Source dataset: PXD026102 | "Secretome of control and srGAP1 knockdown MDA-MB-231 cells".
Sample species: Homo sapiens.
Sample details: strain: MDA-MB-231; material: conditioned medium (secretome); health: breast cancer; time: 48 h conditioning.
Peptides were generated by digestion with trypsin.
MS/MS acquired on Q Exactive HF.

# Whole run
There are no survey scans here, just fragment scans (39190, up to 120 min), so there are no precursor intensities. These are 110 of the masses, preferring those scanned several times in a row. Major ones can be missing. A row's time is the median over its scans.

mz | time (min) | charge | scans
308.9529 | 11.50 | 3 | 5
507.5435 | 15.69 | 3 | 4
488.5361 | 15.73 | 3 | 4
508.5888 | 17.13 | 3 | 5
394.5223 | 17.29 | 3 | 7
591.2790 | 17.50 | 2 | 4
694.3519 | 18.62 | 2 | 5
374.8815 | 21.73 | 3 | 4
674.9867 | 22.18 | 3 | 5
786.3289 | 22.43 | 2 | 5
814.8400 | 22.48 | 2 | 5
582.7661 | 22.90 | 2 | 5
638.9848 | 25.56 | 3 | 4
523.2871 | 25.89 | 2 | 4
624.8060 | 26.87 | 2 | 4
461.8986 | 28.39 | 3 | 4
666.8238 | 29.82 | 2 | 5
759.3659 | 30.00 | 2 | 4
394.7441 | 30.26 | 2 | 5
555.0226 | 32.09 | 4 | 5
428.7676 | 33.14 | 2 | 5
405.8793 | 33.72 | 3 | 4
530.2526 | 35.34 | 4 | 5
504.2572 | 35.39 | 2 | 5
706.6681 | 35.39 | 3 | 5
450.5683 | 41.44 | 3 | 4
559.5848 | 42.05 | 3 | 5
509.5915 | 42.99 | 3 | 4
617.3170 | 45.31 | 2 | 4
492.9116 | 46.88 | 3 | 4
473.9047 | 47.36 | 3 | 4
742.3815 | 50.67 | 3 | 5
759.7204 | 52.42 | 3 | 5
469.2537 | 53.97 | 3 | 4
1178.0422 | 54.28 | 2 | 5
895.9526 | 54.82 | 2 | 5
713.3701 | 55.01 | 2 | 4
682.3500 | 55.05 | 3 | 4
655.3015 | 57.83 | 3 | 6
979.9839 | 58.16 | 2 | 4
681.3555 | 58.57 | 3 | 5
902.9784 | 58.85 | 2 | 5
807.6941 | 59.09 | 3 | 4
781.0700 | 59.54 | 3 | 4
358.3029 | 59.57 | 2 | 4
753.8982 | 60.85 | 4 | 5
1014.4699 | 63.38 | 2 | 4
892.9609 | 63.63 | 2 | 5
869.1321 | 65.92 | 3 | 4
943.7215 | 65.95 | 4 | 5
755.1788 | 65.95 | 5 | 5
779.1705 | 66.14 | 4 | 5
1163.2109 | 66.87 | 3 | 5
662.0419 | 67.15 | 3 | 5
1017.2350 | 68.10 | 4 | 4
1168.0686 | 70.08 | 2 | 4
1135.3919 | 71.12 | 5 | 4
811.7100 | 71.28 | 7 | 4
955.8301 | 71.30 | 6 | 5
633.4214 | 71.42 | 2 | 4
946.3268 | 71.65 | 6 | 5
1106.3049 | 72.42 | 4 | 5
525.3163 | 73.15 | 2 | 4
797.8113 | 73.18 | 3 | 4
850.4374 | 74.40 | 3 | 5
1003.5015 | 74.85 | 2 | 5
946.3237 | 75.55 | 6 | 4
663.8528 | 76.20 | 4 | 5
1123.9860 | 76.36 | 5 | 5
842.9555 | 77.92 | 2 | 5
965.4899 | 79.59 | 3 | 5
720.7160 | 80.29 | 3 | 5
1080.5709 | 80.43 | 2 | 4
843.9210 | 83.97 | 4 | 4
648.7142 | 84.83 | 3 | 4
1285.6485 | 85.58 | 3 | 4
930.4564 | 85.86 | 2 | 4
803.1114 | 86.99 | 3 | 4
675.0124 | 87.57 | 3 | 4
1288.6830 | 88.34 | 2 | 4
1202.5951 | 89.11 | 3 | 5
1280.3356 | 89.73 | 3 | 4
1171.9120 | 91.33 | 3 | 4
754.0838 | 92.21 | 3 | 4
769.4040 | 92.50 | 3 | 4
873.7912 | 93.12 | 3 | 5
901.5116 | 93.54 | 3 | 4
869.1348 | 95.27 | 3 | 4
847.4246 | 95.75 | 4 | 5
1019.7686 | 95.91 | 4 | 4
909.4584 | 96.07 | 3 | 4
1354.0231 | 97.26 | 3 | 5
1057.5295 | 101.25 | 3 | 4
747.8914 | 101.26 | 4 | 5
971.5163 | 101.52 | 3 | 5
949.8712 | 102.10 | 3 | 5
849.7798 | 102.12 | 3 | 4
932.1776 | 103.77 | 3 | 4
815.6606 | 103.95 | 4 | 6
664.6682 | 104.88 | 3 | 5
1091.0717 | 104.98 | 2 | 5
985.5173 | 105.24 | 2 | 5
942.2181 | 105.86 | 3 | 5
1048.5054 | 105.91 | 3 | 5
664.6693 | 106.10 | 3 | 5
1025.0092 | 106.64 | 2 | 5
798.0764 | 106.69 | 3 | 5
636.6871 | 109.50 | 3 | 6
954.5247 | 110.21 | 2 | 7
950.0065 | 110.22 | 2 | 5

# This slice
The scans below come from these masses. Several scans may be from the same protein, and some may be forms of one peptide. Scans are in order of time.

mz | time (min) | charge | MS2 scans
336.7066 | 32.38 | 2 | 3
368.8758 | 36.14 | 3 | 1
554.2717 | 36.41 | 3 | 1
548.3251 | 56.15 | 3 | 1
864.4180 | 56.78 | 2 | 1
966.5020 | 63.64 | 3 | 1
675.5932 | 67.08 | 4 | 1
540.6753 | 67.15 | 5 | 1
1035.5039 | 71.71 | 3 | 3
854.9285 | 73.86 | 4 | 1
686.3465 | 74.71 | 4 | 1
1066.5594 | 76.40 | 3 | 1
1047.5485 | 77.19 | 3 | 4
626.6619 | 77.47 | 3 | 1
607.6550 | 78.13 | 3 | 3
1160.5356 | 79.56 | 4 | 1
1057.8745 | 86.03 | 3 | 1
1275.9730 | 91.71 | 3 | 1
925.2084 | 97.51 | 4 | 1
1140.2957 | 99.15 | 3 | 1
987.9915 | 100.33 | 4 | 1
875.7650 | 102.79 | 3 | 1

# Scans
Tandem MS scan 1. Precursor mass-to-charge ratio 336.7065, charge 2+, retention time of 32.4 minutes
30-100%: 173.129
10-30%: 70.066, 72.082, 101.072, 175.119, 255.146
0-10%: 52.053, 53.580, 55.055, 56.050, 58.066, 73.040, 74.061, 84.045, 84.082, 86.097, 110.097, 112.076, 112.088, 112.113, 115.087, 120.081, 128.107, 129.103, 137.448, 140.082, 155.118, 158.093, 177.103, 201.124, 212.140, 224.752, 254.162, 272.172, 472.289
Interpretation: KAGTPAK
Conf.: low, 60%
Alternatives: other (low, 40%)
From: Troponin T, fast skeletal muscle (TNNT3, P45378), if the peptide is right
Interpreted peaks:
| m/z | ion |
|---|---|
| 70.066 | imm. P |
| 74.061 | imm. T |
| 84.082 | imm. K-NH3 |
| 129.103 | y(1)-H2O |
| 201.124 | y(2)-NH3 |

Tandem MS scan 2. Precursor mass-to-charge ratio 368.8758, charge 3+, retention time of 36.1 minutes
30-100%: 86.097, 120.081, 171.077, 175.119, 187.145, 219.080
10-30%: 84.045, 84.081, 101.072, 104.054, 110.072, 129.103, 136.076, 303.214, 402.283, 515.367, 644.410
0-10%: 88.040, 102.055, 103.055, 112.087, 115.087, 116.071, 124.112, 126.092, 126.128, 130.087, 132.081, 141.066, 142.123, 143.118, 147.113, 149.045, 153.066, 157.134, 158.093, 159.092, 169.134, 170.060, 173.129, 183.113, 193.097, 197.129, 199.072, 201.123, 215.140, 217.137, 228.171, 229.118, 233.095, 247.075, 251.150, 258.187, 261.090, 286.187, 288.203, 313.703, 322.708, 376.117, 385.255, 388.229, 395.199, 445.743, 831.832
Interpretation: TIDMELVKR
Conf.: very high, 99%
Alternatives: none
From: Transforming growth factor beta-1 proprotein (TGFB1, P01137)
Interpreted peaks:
| m/z | ion |
|---|---|
| 84.045 | imm. E-H2O |
| 84.081 | imm. K-NH3 |
| 86.097 | imm. L/I |
| 88.040 | imm. D |
| 102.055 | imm. E |
| 104.054 | imm. M |
| 112.087 | imm. R-NH3 |
| 158.093 | y(1)-NH3 |
| 175.119 | y(1) |
| 187.145 | a(2) |
| 197.129 | b(2)-H2O |
| 201.123 | internal ID-CO |
| 215.140 | b(2) |
| 219.080 | internal DM-CO |
| 228.171 | internal VK |
| 229.118 | internal ID |
| 233.095 | internal ME-CO |
| 247.075 | internal DM |
| 258.187 | y(4)(2+) |
| 261.090 | internal ME |
| 286.187 | y(2)-NH3 |
| 303.214 | y(2) |
| 313.703 | y(5)-H2O(2+) |
| 322.708 | y(5)(2+) |
| 376.117 | internal DME |
| 385.255 | y(3)-NH3 |
| 388.229 | y(6)(2+) |
| 402.283 | y(3) |
| 445.743 | y(7)(2+) |
| 515.367 | y(4) |
| 644.410 | y(5) |

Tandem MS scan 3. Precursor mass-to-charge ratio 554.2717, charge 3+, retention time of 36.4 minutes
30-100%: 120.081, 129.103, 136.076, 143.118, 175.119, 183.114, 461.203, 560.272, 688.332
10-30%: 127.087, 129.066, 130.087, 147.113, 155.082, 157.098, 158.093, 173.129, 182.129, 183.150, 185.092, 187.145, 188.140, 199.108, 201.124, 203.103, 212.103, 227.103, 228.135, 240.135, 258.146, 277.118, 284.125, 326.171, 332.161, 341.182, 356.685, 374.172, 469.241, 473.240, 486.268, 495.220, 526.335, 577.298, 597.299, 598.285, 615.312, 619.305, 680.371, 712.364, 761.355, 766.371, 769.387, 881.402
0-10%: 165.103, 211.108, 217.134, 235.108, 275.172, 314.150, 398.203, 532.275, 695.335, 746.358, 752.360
Interpretation: ERYM(ox)KELEQYQK
Conf.: low, 60%
Alternatives: other (low, 40%)
From: High mobility group protein 20A (HMG20A, Q9NP66), if the peptide is right
Interpreted peaks:
| m/z | ion |
|---|---|
| 129.103 | y(1)-H2O |
| 130.087 | y(1)-NH3 |
| 136.076 | imm. Y |
| 147.113 | y(1) |
| 211.108 | y(3)-NH3(2+) |
| 258.146 | y(2)-NH3 |
| 275.172 | y(2) |
| 469.241 | y(7)(2+) |
| 598.285 | y(9)-NH3(2+) |
| 688.332 | y(10)(2+) |
| 695.335 | y(5) |
Probably mixed in: QVDFSEVER (2+), giving y(1) 175.119, b(2) 228.135, y(4) 532.275, y(5) 619.305, y(6) 766.371, y(7) 881.402

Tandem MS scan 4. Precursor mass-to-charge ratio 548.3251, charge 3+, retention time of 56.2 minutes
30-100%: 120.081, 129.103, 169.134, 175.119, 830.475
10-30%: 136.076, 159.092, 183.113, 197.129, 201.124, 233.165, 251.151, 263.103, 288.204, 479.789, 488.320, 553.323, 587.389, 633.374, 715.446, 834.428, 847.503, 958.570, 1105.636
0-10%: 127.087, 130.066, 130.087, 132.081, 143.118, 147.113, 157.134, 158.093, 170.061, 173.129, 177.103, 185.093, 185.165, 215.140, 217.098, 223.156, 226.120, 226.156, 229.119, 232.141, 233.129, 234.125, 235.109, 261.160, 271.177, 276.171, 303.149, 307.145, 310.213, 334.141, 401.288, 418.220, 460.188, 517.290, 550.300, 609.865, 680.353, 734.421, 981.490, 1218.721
Interpretation: LDPVLFKDQVSILR
Conf.: very high, 99%
Alternatives: none
From: Exostosin-1 (EXT1, Q16394)
Interpreted peaks:
| m/z | ion |
|---|---|
| 120.081 | imm. F |
| 158.093 | y(1)-NH3 |
| 169.134 | internal PV-CO |
| 175.119 | y(1) |
| 197.129 | internal PV |
| 201.124 | a(2) |
| 229.119 | b(2) |
| 233.165 | internal LF-CO |
| 261.160 | internal LF |
| 271.177 | y(2)-NH3 |
| 276.171 | internal FK |
| 288.204 | y(2) |
| 310.213 | internal PVL |
| 401.288 | y(3) |
| 479.789 | y(8)(2+) |
| 488.320 | y(4) |
| 553.323 | y(9)(2+) |
| 587.389 | y(5) |
| 609.865 | y(10)(2+) |
| 715.446 | y(6) |
| 830.475 | y(7) |
| 958.570 | y(8) |
| 1105.636 | y(9) |
| 1218.721 | y(10) |

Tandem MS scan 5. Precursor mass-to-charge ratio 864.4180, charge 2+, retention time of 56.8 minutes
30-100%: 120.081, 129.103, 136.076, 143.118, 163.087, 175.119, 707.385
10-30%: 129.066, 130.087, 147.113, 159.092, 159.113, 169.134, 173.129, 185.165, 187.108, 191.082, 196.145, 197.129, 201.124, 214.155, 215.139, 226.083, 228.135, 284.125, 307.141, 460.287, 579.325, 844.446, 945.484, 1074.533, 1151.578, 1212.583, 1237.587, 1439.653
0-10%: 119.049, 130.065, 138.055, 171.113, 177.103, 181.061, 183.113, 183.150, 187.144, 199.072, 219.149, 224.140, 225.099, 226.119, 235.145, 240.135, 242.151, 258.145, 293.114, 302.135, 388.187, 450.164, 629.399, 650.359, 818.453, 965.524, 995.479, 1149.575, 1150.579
Interpretation: LGTDESC(cam)FNMILATR
Conf.: high, 90%
Alternatives: none
From: Annexin A7 (ANXA7, P20073)
Interpreted peaks:
| m/z | ion |
|---|---|
| 120.081 | imm. F |
| 143.118 | a(2) |
| 171.113 | b(2) |
| 175.119 | y(1) |
| 460.287 | y(4) |
| 818.453 | y(7) |
| 965.524 | y(8) |
| 1212.583 | y(10) |

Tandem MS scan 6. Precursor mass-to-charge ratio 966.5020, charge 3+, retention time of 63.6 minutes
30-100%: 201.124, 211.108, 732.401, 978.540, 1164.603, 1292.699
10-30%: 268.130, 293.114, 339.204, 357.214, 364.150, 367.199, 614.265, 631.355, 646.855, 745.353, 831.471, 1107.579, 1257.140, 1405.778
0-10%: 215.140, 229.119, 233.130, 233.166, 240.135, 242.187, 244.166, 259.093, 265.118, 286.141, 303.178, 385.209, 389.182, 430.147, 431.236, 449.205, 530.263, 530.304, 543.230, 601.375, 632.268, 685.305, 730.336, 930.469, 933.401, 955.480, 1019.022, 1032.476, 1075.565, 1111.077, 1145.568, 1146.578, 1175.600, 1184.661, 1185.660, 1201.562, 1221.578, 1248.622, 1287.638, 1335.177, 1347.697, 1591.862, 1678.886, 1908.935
Interpretation: EVGVYEALKDDSWLKGEFVTTVQQR
Conf.: very high, 99%
Alternatives: none
From: Malate dehydrogenase, cytoplasmic (MDH1, P40925)
Interpreted peaks:
| m/z | ion |
|---|---|
| 201.124 | a(2) |
| 211.108 | b(2)-H2O |
| 229.119 | b(2) |
| 242.187 | internal LK |
| 265.118 | internal YE-CO |
| 268.130 | b(3)-H2O |
| 286.141 | b(3) |
| 293.114 | internal YE |
| 303.178 | y(2) |
| 357.214 | a(4) |
| 364.150 | internal YEA |
| 367.199 | b(4)-H2O |
| 385.209 | b(4) |
| 431.236 | y(3) |
| 449.205 | internal GVYE |
| 530.263 | b(5)-H2O |
| 530.304 | y(4) |
| 631.355 | y(5) |
| 646.855 | y(11)(2+) |
| 730.336 | b(7)-H2O |
| 732.401 | y(6) |
| 831.471 | y(7) |
| 978.540 | y(8) |
| 1019.022 | y(17)(2+) |
| 1075.565 | y(18)(2+) |
| 1107.579 | y(9) |
| 1111.077 | y(19)(2+) |
| 1146.578 | y(10)-H2O |
| 1164.603 | y(10) |
| 1175.600 | y(20)(2+) |
| 1201.562 | b(11)-H2O |
| 1248.622 | y(21)-NH3(2+) |
| 1257.140 | y(21)(2+) |
| 1292.699 | y(11) |
| 1335.177 | y(23)(2+) |
| 1405.778 | y(12) |
| 1591.862 | y(13) |
| 1678.886 | y(14) |
| 1908.935 | y(16) |

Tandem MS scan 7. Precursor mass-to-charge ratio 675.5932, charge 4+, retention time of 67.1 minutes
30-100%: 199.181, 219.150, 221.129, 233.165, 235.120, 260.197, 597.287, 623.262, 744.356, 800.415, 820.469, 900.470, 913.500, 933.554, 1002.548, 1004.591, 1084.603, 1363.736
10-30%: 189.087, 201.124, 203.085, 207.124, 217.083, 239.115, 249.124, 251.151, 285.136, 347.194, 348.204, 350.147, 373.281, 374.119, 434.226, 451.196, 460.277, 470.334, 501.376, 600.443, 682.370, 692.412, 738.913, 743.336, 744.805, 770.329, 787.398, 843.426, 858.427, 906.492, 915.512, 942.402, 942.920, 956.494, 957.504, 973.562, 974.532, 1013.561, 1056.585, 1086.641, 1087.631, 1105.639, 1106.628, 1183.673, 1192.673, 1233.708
Interpretation: TDPHLC(cam)DFLETHFLDEEVKLIK
Conf.: high, 90%
Alternatives: none
From: Ferritin light chain (FTL, P02792)
Interpreted peaks:
| m/z | ion |
|---|---|
| 189.087 | a(2) |
| 217.083 | b(2) |
| 260.197 | y(2) |
| 373.281 | y(3) |
| 451.196 | b(4) |
| 501.376 | y(4) |
| 600.443 | y(5) |
| 973.562 | y(8) |
| 1086.641 | y(9) |
| 1233.708 | y(10) |
Probably mixed in: MAVTFIGNSTAIQELFKR (3+), giving b(2) 203.085, y(5) 692.412, y(6) 820.469, y(7) 933.554, y(8) 1004.591, y(9) 1105.639, y(10) 1192.673, y(12) 1363.736

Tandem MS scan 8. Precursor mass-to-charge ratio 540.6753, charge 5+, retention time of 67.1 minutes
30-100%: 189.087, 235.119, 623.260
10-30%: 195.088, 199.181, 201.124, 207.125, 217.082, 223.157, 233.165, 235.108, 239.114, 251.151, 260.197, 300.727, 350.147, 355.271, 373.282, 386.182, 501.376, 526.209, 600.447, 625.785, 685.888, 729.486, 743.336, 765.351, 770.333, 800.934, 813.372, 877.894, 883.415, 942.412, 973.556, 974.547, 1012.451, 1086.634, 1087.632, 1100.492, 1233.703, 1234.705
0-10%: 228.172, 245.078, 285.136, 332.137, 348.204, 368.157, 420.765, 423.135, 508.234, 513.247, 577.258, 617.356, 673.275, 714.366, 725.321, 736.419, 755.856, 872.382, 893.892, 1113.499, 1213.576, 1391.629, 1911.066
Same neutral mass as scan 7, at another charge and at about the same time. The peaks in common include scan 7's b(2), y(2), y(3), y(4), y(5), y(8), y(9) and y(10).
Interpretation: TDPHLC(cam)DFLETHFLDEEVKLIK
Conf.: very high, 99%
Alternatives: none
From: Ferritin light chain (FTL, P02792)
Interpreted peaks:
| m/z | ion |
|---|---|
| 189.087 | a(2) |
| 217.082 | b(2) |
| 260.197 | y(2) |
| 300.727 | y(5)(2+) |
| 348.204 | internal PHL |
| 350.147 | internal DPH |
| 355.271 | y(3)-H2O |
| 368.157 | internal ETH |
| 373.282 | y(3) |
| 386.182 | internal THF |
| 420.765 | y(7)-H2O(2+) |
| 423.135 | internal C(cam)DF |
| 501.376 | y(4) |
| 508.234 | internal PHLC(cam) |
| 513.247 | internal HFLD |
| 526.209 | internal HLC(cam)D |
| 600.447 | y(5) |
| 617.356 | y(10)(2+) |
| 623.260 | internal PHLC(cam)D |
| 685.888 | y(11)(2+) |
| 729.486 | y(6) |
| 736.419 | y(12)(2+) |
| 770.333 | internal PHLC(cam)DF |
| 800.934 | y(13)(2+) |
| 973.556 | y(8) |
| 1086.634 | y(9) |
| 1087.632 | y(9) iso1 |
| 1233.703 | y(10) |
| 1234.705 | y(10) iso1 |

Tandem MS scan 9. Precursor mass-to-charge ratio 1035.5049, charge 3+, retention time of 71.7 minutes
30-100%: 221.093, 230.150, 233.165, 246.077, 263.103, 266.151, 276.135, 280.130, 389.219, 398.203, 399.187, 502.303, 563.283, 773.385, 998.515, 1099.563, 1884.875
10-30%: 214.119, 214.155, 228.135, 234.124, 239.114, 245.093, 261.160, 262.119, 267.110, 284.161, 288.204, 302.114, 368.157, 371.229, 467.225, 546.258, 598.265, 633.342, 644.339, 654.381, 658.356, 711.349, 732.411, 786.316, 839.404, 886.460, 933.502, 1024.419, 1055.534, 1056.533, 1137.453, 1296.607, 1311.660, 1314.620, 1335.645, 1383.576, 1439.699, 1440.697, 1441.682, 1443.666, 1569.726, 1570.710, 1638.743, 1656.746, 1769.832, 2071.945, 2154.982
Interpretation: LFQLMVEHTPDEESIDWTKIEPSVNF
Conf.: very high, 99%
Alternatives: none
From: Vesicular integral-membrane protein VIP36 (LMAN2, Q12907)
Interpreted peaks:
| m/z | ion |
|---|---|
| 214.119 | internal VN |
| 230.150 | internal TK |
| 233.165 | a(2) |
| 239.114 | internal HT |
| 261.160 | b(2) |
| 262.119 | y(2)-H2O |
| 263.103 | y(2)-NH3 |
| 266.151 | internal PSV-H2O |
| 267.110 | internal EH |
| 276.135 | internal FQ |
| 280.130 | y(2) |
| 284.161 | internal PSV |
| 302.114 | internal DW |
| 368.157 | internal EHT |
| 371.229 | internal KIE |
| 389.219 | b(3) |
| 398.203 | internal PSVN |
| 467.225 | internal VEHT |
| 502.303 | b(4) |
| 546.258 | y(5)-NH3 |
| 563.283 | y(5) |
| 633.342 | b(5) |
| 732.411 | b(6) |
| 933.502 | y(8) |
| 998.515 | b(8) |
| 1099.563 | b(9) |
| 1335.645 | y(11) |
| 1440.697 | b(12) |
| 1569.726 | b(13) |
| 1638.743 | b(14)-H2O |
| 1656.746 | b(14) |
| 1769.832 | b(15) |
| 1884.875 | b(16) |
| 2154.982 | b(18)-NH3 |

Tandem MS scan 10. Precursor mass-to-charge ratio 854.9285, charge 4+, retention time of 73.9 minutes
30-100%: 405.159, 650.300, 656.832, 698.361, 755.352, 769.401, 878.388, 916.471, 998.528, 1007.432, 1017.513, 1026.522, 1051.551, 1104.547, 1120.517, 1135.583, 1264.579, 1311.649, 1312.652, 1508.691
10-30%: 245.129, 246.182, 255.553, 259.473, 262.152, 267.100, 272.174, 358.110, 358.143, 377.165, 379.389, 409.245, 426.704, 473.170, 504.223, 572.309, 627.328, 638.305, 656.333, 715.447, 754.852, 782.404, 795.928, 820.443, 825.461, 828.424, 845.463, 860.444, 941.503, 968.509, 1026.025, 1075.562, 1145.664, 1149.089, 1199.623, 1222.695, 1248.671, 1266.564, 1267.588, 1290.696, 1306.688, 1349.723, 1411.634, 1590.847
Interpretation: KFMQDPMEIFVDDETKLTLHGLQQYYVK
Conf.: very high, 99%
Alternatives: none
From: Spliceosome RNA helicase DDX39B (DDX39B, Q13838)
Interpreted peaks:
| m/z | ion |
|---|---|
| 246.182 | y(2) |
| 358.143 | internal PME |
| 409.245 | y(3) |
| 473.170 | internal DPME |
| 504.223 | b(8)(2+) |
| 572.309 | y(4) |
| 650.300 | b(5) |
| 828.424 | y(6) |
| 878.388 | b(7) |
| 941.503 | y(7) |
| 968.509 | y(16)(2+) |
| 998.528 | y(8) |
| 1007.432 | b(8) |
| 1017.513 | y(17)-NH3(2+) |
| 1026.025 | y(17)(2+) |
| 1026.522 | y(17)(2+) iso1 |
| 1075.562 | y(18)(2+) |
| 1120.517 | b(9) |
| 1135.583 | y(9) |
| 1149.089 | y(19)(2+) |
| 1248.671 | y(10) |
| 1267.588 | b(10) |
| 1349.723 | y(11) |

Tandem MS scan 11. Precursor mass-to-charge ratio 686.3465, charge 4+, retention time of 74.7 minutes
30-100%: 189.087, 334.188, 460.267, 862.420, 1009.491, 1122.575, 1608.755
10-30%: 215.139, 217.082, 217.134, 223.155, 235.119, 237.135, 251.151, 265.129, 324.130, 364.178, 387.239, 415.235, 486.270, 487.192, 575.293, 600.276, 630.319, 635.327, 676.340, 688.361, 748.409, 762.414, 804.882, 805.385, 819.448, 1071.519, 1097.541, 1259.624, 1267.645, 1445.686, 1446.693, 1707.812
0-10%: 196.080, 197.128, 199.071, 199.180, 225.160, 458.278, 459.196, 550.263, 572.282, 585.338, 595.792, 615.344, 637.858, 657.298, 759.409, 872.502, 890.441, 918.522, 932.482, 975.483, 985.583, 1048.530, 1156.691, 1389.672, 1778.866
Interpretation: SEPVHPFGLAVYGEHIFWTDWVR
Conf.: very high, 99%
Alternatives: none
From: Prolow-density lipoprotein receptor-related protein 1 (LRP1, Q07954)
Interpreted peaks:
| m/z | ion |
|---|---|
| 189.087 | a(2) |
| 197.128 | internal PV |
| 199.071 | b(2)-H2O |
| 217.082 | b(2) |
| 223.155 | internal HI-CO |
| 235.119 | internal HP |
| 237.135 | internal VH |
| 251.151 | internal HI |
| 324.130 | internal GEH |
| 334.188 | internal PVH |
| 415.235 | internal PFGL |
| 460.267 | y(3) |
| 486.270 | internal PFGLA |
| 487.192 | internal YGEH |
| 550.263 | b(5) |
| 575.293 | y(4) |
| 585.338 | internal PFGLAV |
| 630.319 | y(9)(2+) |
| 635.327 | internal PVHPFG |
| 676.340 | y(5) |
| 804.882 | y(12)(2+) |
| 805.385 | y(12)(2+) iso1 |
| 862.420 | y(6) |
| 1009.491 | y(7) |
| 1048.530 | y(17)(2+) |
| 1122.575 | y(8) |
| 1259.624 | y(9) |
| 1445.686 | y(11) |
| 1446.693 | y(11) iso1 |
| 1608.755 | y(12) |
| 1707.812 | y(13) |
| 1778.866 | y(14) |

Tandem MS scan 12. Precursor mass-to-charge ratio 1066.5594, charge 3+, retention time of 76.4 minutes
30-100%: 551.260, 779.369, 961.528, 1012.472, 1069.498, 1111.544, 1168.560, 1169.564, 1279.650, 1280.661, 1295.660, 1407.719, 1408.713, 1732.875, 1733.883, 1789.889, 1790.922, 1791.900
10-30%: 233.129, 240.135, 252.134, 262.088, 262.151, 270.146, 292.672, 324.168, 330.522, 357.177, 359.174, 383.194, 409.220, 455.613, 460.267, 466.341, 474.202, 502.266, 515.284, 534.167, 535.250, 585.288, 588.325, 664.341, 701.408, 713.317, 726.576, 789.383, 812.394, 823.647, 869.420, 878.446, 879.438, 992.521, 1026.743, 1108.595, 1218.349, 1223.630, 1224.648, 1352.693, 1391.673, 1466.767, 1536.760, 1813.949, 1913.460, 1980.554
Interpretation: SVHPYEVAE(cam)VIALPVEQGNFPYLQWVR
Conf.: moderate, 65%
Alternatives: other (very low, 35%)
From: Protein CutA (CUTA, O60888), if the peptide is right
Interpreted peaks:
| m/z | ion |
|---|---|
| 324.168 | b(3) |
| 357.177 | internal VAE(cam) |
| 359.174 | internal NFP |
| 460.267 | y(3) |
| 502.266 | internal PYLQ |
| 535.250 | b(9)(2+) |
| 588.325 | y(4) |
| 701.408 | y(5) |
| 713.317 | b(6) |
| 812.394 | b(7) |
| 961.528 | y(7) |
| 1069.498 | b(9) |
| 1108.595 | y(8) |
| 1168.560 | b(10) |
| 1169.564 | b(10) iso1 |
| 1279.650 | y(10) |
| 1280.661 | y(10) iso1 |
| 1352.693 | b(12) |
| 1407.719 | y(11) |
| 1408.713 | y(11) iso1 |
| 1536.760 | y(12) |
| 1732.875 | y(14) |
| 1733.883 | y(14) iso1 |
| 1790.922 | b(16) |

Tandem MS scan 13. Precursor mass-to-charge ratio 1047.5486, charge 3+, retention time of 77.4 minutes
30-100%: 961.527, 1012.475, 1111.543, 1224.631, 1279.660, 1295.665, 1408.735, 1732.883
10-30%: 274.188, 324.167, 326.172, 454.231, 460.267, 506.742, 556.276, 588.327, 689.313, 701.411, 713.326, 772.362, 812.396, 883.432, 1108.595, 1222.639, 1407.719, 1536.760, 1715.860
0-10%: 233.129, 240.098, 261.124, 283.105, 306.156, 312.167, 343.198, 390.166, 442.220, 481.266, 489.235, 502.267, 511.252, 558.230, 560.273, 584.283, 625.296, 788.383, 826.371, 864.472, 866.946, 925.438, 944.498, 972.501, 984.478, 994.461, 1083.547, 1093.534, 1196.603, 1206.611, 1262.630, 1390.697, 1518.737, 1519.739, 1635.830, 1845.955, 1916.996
Interpretation: SVHPYEVAEVIALPVEQGNFPYLQWVR
Conf.: very high, 99%
Alternatives: none
From: Protein CutA (CUTA, O60888)
Interpreted peaks:
| m/z | ion |
|---|---|
| 233.129 | internal PY-CO |
| 261.124 | internal PY |
| 274.188 | y(2) |
| 306.156 | b(3)-H2O |
| 324.167 | b(3) |
| 326.172 | internal PVE |
| 390.166 | internal PYE |
| 442.220 | b(8)(2+) |
| 454.231 | internal PVEQ |
| 460.267 | y(3) |
| 481.266 | y(7)(2+) |
| 489.235 | internal PYEV |
| 502.267 | internal PYLQ |
| 506.742 | b(9)(2+) |
| 511.252 | internal PVEQG |
| 556.276 | b(10)(2+) |
| 560.273 | internal PYEVA |
| 584.283 | b(5) |
| 588.327 | y(4) |
| 625.296 | internal PVEQGN |
| 689.313 | internal PYEVAE |
| 701.411 | y(5) |
| 713.326 | b(6) |
| 812.396 | b(7) |
| 864.472 | y(6) |
| 866.946 | y(14)(2+) |
| 883.432 | b(8) |
| 944.498 | y(7)-NH3 |
| 961.527 | y(7) |
| 984.478 | a(9) |
| 994.461 | b(9)-H2O |
| 1012.475 | b(9) |
| 1083.547 | a(10) |
| 1093.534 | b(10)-H2O |
| 1108.595 | y(8) |
| 1111.543 | b(10) |
| 1206.611 | b(11)-H2O |
| 1222.639 | y(9) |
| 1224.631 | b(11) |
| 1262.630 | y(10)-NH3 |
| 1279.660 | y(10) |
| 1295.665 | b(12) |
| 1390.697 | y(11)-NH3 |
| 1407.719 | y(11) |
| 1519.739 | y(12)-NH3 |
| 1536.760 | y(12) |
| 1635.830 | y(13) |
| 1715.860 | y(14)-NH3 |
| 1732.883 | y(14) |
| 1845.955 | y(15) |
| 1916.996 | y(16) |

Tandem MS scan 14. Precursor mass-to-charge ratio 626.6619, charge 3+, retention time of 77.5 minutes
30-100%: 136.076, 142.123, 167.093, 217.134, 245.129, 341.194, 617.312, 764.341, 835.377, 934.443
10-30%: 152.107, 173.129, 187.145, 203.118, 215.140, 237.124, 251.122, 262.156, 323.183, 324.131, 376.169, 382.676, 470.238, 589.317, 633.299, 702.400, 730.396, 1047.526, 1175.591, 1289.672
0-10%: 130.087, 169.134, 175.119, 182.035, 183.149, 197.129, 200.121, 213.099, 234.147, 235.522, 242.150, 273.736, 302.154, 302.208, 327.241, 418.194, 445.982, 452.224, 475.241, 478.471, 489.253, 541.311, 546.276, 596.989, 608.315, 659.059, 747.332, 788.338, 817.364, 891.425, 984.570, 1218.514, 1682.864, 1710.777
Interpretation: LTPFMLGALVAMYEH(cam)K
Conf.: moderate, 75%
Alternatives: other (very low, 25%)
From: Glucose-6-phosphate isomerase (GPI, P06744), if the peptide is right
Interpreted peaks:
| m/z | ion |
|---|---|
| 130.087 | y(1)-NH3 |
| 136.076 | imm. Y |
| 187.145 | a(2) |
| 197.129 | b(2)-H2O |
| 215.140 | b(2) |
| 242.150 | internal LGA |
| 302.154 | internal MLG |
| 323.183 | y(2)-H2O |
| 341.194 | y(2) |
| 376.169 | internal PFM |
| 382.676 | y(5)(2+) |
| 418.194 | y(6)(2+) |
| 452.224 | y(3)-H2O |
| 470.238 | y(3) |
| 489.253 | internal PFML |
| 546.276 | internal PFMLG |
| 617.312 | internal PFMLGA |
| 633.299 | y(4) |
| 764.341 | y(5) |
| 817.364 | y(6)-H2O |
| 835.377 | y(6) |
| 934.443 | y(7) |
| 1047.526 | y(8) |
| 1175.591 | y(10) |

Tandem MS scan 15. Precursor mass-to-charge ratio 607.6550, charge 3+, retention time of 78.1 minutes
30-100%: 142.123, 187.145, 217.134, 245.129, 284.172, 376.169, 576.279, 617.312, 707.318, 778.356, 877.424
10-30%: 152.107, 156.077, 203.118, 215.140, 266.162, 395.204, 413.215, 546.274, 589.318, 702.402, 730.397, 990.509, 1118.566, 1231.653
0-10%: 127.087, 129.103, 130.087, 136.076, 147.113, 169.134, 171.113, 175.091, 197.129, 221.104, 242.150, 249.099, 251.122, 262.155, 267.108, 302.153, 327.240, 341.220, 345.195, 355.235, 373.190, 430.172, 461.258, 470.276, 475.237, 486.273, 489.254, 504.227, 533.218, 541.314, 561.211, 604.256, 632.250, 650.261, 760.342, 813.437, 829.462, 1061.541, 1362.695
Interpretation: LTPFMLGALVAMYEHK
Conf.: very high, 99%
Alternatives: none
From: Glucose-6-phosphate isomerase (GPI, P06744)
Interpreted peaks:
| m/z | ion |
|---|---|
| 129.103 | y(1)-H2O |
| 130.087 | y(1)-NH3 |
| 136.076 | imm. Y |
| 147.113 | y(1) |
| 187.145 | a(2) |
| 197.129 | b(2)-H2O |
| 215.140 | b(2) |
| 242.150 | internal LGA |
| 266.162 | y(2)-H2O |
| 284.172 | y(2) |
| 302.153 | internal MLG |
| 341.220 | internal GALV |
| 355.235 | internal LGAL |
| 373.190 | internal MLGA |
| 376.169 | internal PFM |
| 395.204 | y(3)-H2O |
| 413.215 | y(3) |
| 430.172 | internal YEH |
| 489.254 | internal PFML |
| 546.274 | internal PFMLG |
| 561.211 | internal MYEH |
| 576.279 | y(4) |
| 617.312 | internal PFMLGA |
| 707.318 | y(5) |
| 760.342 | y(6)-H2O |
| 778.356 | y(6) |
| 813.437 | b(8)-H2O |
| 877.424 | y(7) |
| 990.509 | y(8) |
| 1061.541 | y(9) |
| 1118.566 | y(10) |
| 1231.653 | y(11) |
| 1362.695 | y(12) |

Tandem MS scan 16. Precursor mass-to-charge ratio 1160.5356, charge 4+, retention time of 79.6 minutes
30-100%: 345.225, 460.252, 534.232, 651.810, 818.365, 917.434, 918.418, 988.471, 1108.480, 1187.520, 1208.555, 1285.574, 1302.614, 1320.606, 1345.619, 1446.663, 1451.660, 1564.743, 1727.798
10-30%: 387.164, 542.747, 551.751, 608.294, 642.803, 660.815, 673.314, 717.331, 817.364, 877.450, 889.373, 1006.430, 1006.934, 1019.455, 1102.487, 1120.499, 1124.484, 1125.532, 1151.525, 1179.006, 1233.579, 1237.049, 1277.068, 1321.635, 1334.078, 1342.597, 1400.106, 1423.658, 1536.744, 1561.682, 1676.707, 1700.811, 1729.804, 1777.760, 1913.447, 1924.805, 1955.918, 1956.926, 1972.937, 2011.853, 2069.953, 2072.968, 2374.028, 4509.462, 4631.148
Interpretation: DRDFPWTTTLSMLYIDNPVGTGFSFTDDTHGYAVNEDDVAR
Conf.: high, 90%
Alternatives: none
Interpreted peaks:
| m/z | ion |
|---|---|
| 345.225 | y(3) |
| 387.164 | b(3) |
| 460.252 | y(4) |
| 534.232 | b(4) |
| 551.751 | b(9)-H2O(2+) |
| 608.294 | b(10)-H2O(2+) |
| 651.810 | b(11)-H2O(2+) |
| 660.815 | b(11)(2+) |
| 673.314 | y(12)(2+) |
| 717.331 | b(12)-H2O(2+) |
| 817.364 | b(6) |
| 818.365 | y(7) |
| 889.373 | y(16)(2+) |
| 917.434 | y(8) |
| 918.418 | b(7) |
| 988.471 | y(9) |
| 1006.430 | y(18)(2+) |
| 1006.934 | y(18)(2+) iso1 |
| 1019.455 | b(8) |
| 1102.487 | b(9)-H2O |
| 1108.480 | y(20)(2+) |
| 1120.499 | b(9) |
| 1151.525 | y(10) |
| 1179.006 | y(22)-NH3(2+) |
| 1187.520 | y(22)(2+) |
| 1208.555 | y(11) |
| 1233.579 | b(10) |
| 1237.049 | y(23)(2+) |
| 1277.068 | y(24)-NH3(2+) |
| 1285.574 | y(24)(2+) |
| 1302.614 | b(11)-H2O |
| 1320.606 | b(11) |
| 1334.078 | y(25)-NH3(2+) |
| 1342.597 | y(25)(2+) |
| 1345.619 | y(12) |
| 1400.106 | y(26)(2+) |
| 1423.658 | a(12) |
| 1446.663 | y(13) |
| 1451.660 | b(12) |
| 1536.744 | a(13) |
| 1561.682 | y(14) |
| 1564.743 | b(13) |
| 1676.707 | y(15) |
| 1727.798 | b(14) |
| 1777.760 | y(16) |
| 1924.805 | y(17) |
| 1955.918 | b(16) |
| 1956.926 | b(16) iso1 |
| 2011.853 | y(18) |
| 2069.953 | b(17) |
| 2374.028 | y(22) |

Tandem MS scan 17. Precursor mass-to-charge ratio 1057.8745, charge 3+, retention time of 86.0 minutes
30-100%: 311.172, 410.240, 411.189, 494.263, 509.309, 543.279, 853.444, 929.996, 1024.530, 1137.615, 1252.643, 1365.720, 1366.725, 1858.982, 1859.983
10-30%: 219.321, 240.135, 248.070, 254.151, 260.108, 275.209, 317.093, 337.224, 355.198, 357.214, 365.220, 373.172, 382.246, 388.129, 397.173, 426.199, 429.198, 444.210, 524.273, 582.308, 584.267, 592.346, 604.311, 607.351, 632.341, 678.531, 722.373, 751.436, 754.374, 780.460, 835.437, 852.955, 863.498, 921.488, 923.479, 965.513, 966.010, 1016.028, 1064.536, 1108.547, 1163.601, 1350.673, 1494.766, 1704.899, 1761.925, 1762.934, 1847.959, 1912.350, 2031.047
Interpretation: IEPELDGSAQVTSHDASTNGLINFIKQQR with an M+3 precursor
Conf.: low, 60%
Alternatives: other (low, 40%)
From: Glucose-6-phosphate isomerase (GPI, P06744), if the peptide is right
Interpreted peaks:
| m/z | ion |
|---|---|
| 410.240 | y(6)(2+) |
| 582.308 | b(5) |
| 754.374 | b(7) |
| 852.955 | y(15)(2+) |
| 921.488 | y(16)(2+) |
| 1350.673 | y(25)(2+) |
| 1704.899 | y(15) |

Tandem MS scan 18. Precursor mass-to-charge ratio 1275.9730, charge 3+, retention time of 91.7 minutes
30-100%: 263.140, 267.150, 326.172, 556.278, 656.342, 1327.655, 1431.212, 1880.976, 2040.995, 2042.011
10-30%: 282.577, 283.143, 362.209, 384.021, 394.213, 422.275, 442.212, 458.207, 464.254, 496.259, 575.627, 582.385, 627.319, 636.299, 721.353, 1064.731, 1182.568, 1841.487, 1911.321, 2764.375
Interpretation: YVVFFFYPLDFTFVC(cam)PTEIIAFSDRAEEFKK
Conf.: low, 60%
Alternatives: other (low, 40%)
From: Peroxiredoxin-1 (PRDX1, Q06830), if the peptide is right
Interpreted peaks:
| m/z | ion |
|---|---|
| 263.140 | b(2) |
| 326.172 | internal PLD |
| 362.209 | b(3) |
| 394.213 | internal VFF |
| 422.275 | y(3) |
| 442.212 | internal FFF |
| 458.207 | internal FFY |
| 656.342 | b(5) |
| 721.353 | internal PLDFTF |
| 1327.655 | y(11) |
| 1880.976 | y(16) |
| 2040.995 | y(17) |
| 2042.011 | y(17) iso1 |

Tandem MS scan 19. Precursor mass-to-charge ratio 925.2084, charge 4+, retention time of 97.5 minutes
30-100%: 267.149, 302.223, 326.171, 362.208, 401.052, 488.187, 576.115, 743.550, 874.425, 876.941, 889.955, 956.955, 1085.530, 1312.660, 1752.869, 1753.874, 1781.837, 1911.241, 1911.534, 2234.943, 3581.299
Interpretation: YVVFFFYPLDFTFVC(cam)PTEIIAFSDRAEEFK
Conf.: low, 60%
Alternatives: other (low, 40%)
From: Peroxiredoxin-1 (PRDX1, Q06830), if the peptide is right
Interpreted peaks:
| m/z | ion |
|---|---|
| 326.171 | internal PLD |
| 362.208 | b(3) |
| 876.941 | y(15)(2+) |
| 956.955 | y(16)(2+) |
| 1312.660 | y(11) |
| 1752.869 | y(15) |
| 1753.874 | y(15) iso1 |

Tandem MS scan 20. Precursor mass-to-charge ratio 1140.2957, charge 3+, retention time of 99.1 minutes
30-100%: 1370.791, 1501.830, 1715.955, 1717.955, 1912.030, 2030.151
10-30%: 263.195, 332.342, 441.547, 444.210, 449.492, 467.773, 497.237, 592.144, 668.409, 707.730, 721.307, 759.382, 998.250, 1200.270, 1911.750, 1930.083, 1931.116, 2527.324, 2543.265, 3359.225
Interpretation: unidentified

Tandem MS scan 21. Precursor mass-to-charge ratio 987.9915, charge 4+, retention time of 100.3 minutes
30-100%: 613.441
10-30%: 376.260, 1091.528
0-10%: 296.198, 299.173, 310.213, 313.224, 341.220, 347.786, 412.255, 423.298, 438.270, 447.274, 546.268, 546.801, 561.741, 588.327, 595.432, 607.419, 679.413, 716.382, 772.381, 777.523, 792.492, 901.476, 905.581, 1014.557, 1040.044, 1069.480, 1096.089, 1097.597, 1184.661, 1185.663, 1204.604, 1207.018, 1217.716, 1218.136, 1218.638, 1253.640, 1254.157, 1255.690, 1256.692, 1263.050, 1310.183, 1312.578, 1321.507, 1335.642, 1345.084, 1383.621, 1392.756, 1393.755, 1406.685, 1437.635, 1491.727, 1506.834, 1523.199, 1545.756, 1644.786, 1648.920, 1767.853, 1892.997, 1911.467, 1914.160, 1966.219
Interpretation: NAPVLLALLGIWYINC(cam)FGC(cam)ETHAMLPYDQYLHR
Conf.: high, 90%
Alternatives: none
From: Glucose-6-phosphate isomerase (GPI, P06744)
Interpreted peaks:
| m/z | ion |
|---|---|
| 310.213 | internal PVL |
| 423.298 | internal PVLL |
| 546.268 | y(8)(2+) |
| 588.327 | y(4) |
| 607.419 | internal PVLLAL |
| 679.413 | b(7) |
| 716.382 | y(5) |
| 772.381 | y(12)(2+) |
| 792.492 | b(8) |
| 905.581 | b(9) |
| 1069.480 | y(17)(2+) |
| 1091.528 | y(8) |
| 1204.604 | y(9) |
| 1263.050 | y(20)(2+) |
| 1335.642 | y(10) |
| 1406.685 | y(11) |
| 1437.635 | y(22)(2+) |
| 1644.786 | y(13) |
Probably mixed in: IGGILANELSVDEAALHAAVIAINEAIDR (3+), giving b(4) 341.220, y(8) 901.476, y(9) 1014.557, y(11) 1184.661, y(12) 1255.690, y(13) 1392.756

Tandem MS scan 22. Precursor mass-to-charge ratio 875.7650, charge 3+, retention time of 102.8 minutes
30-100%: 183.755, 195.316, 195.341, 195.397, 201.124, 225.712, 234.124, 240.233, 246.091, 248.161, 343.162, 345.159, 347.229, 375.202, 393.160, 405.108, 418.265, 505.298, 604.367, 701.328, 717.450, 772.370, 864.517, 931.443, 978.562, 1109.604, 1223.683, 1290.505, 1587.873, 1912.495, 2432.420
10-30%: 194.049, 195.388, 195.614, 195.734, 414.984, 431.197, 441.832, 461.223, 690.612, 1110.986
Interpretation: NMVDQLANC(cam)EDILMNFLVSAVTK
Conf.: very high, 99%
Alternatives: none
From: Exostosin-1 (EXT1, Q16394)
Interpreted peaks:
| m/z | ion |
|---|---|
| 201.124 | y(4)-NH3(2+) |
| 246.091 | b(2) |
| 248.161 | y(2) |
| 343.162 | internal VDQ |
| 345.159 | b(3) |
| 347.229 | y(3) |
| 375.202 | internal NFL |
| 393.160 | internal MNF |
| 405.108 | internal C(cam)ED |
| 418.265 | y(4) |
| 505.298 | y(5) |
| 604.367 | y(6) |
| 701.328 | b(6) |
| 717.450 | y(7) |
| 772.370 | b(7) |
| 864.517 | y(8) |
| 978.562 | y(9) |
| 1109.604 | y(10) |
| 1290.505 | b(11) |

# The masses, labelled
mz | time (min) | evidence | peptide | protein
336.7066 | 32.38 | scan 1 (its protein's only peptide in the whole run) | KAGTPAK (uncertain) | TNNT3, if the peptide is right (rests on one peptide)
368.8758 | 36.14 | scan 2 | TIDMELVKR | TGFB1
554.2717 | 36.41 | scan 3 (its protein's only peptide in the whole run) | ERYM(ox)KELEQYQK (uncertain) | HMG20A, if the peptide is right (rests on one peptide)
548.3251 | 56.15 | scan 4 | LDPVLFKDQVSILR | EXT1
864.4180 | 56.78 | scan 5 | LGTDESC(cam)FNMILATR | ANXA7
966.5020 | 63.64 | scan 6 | EVGVYEALKDDSWLKGEFVTTVQQR | MDH1
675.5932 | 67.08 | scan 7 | TDPHLC(cam)DFLETHFLDEEVKLIK | FTL
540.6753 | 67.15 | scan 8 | TDPHLC(cam)DFLETHFLDEEVKLIK | FTL
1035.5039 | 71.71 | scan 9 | LFQLMVEHTPDEESIDWTKIEPSVNF | LMAN2
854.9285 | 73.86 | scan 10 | KFMQDPMEIFVDDETKLTLHGLQQYYVK | DDX39B
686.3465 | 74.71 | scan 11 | SEPVHPFGLAVYGEHIFWTDWVR | LRP1
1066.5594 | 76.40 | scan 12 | SVHPYEVAE(cam)VIALPVEQGNFPYLQWVR (uncertain) | CUTA, if the peptide is right
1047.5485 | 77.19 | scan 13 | SVHPYEVAEVIALPVEQGNFPYLQWVR | CUTA
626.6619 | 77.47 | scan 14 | LTPFMLGALVAMYEH(cam)K (uncertain) | GPI, if the peptide is right
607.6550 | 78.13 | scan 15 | LTPFMLGALVAMYEHK | GPI
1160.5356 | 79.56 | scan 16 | DRDFPWTTTLSMLYIDNPVGTGFSFTDDTHGYAVNEDDVAR | -
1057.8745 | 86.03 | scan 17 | IEPELDGSAQVTSHDASTNGLINFIKQQR with an M+3 precursor (uncertain) | GPI, if the peptide is right
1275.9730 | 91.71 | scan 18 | YVVFFFYPLDFTFVC(cam)PTEIIAFSDRAEEFKK (uncertain) | PRDX1, if the peptide is right
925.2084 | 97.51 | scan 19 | YVVFFFYPLDFTFVC(cam)PTEIIAFSDRAEEFK (uncertain) | PRDX1, if the peptide is right
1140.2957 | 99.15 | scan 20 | not assigned | -
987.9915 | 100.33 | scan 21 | NAPVLLALLGIWYINC(cam)FGC(cam)ETHAMLPYDQYLHR | GPI
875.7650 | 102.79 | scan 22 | NMVDQLANC(cam)EDILMNFLVSAVTK | EXT1

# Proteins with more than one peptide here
- Scans 4 and 22: 2 peptides of Exostosin-1 (EXT1, Q16394). These scans cover residues 644-666 and 724-737 of its 746 residues.
- Scans 15 and 21: 2 peptides of Glucose-6-phosphate isomerase (GPI, P06744). These scans cover residues 315-347 and 482-497 of its 558 residues. Scans 14 and 17 may belong here too.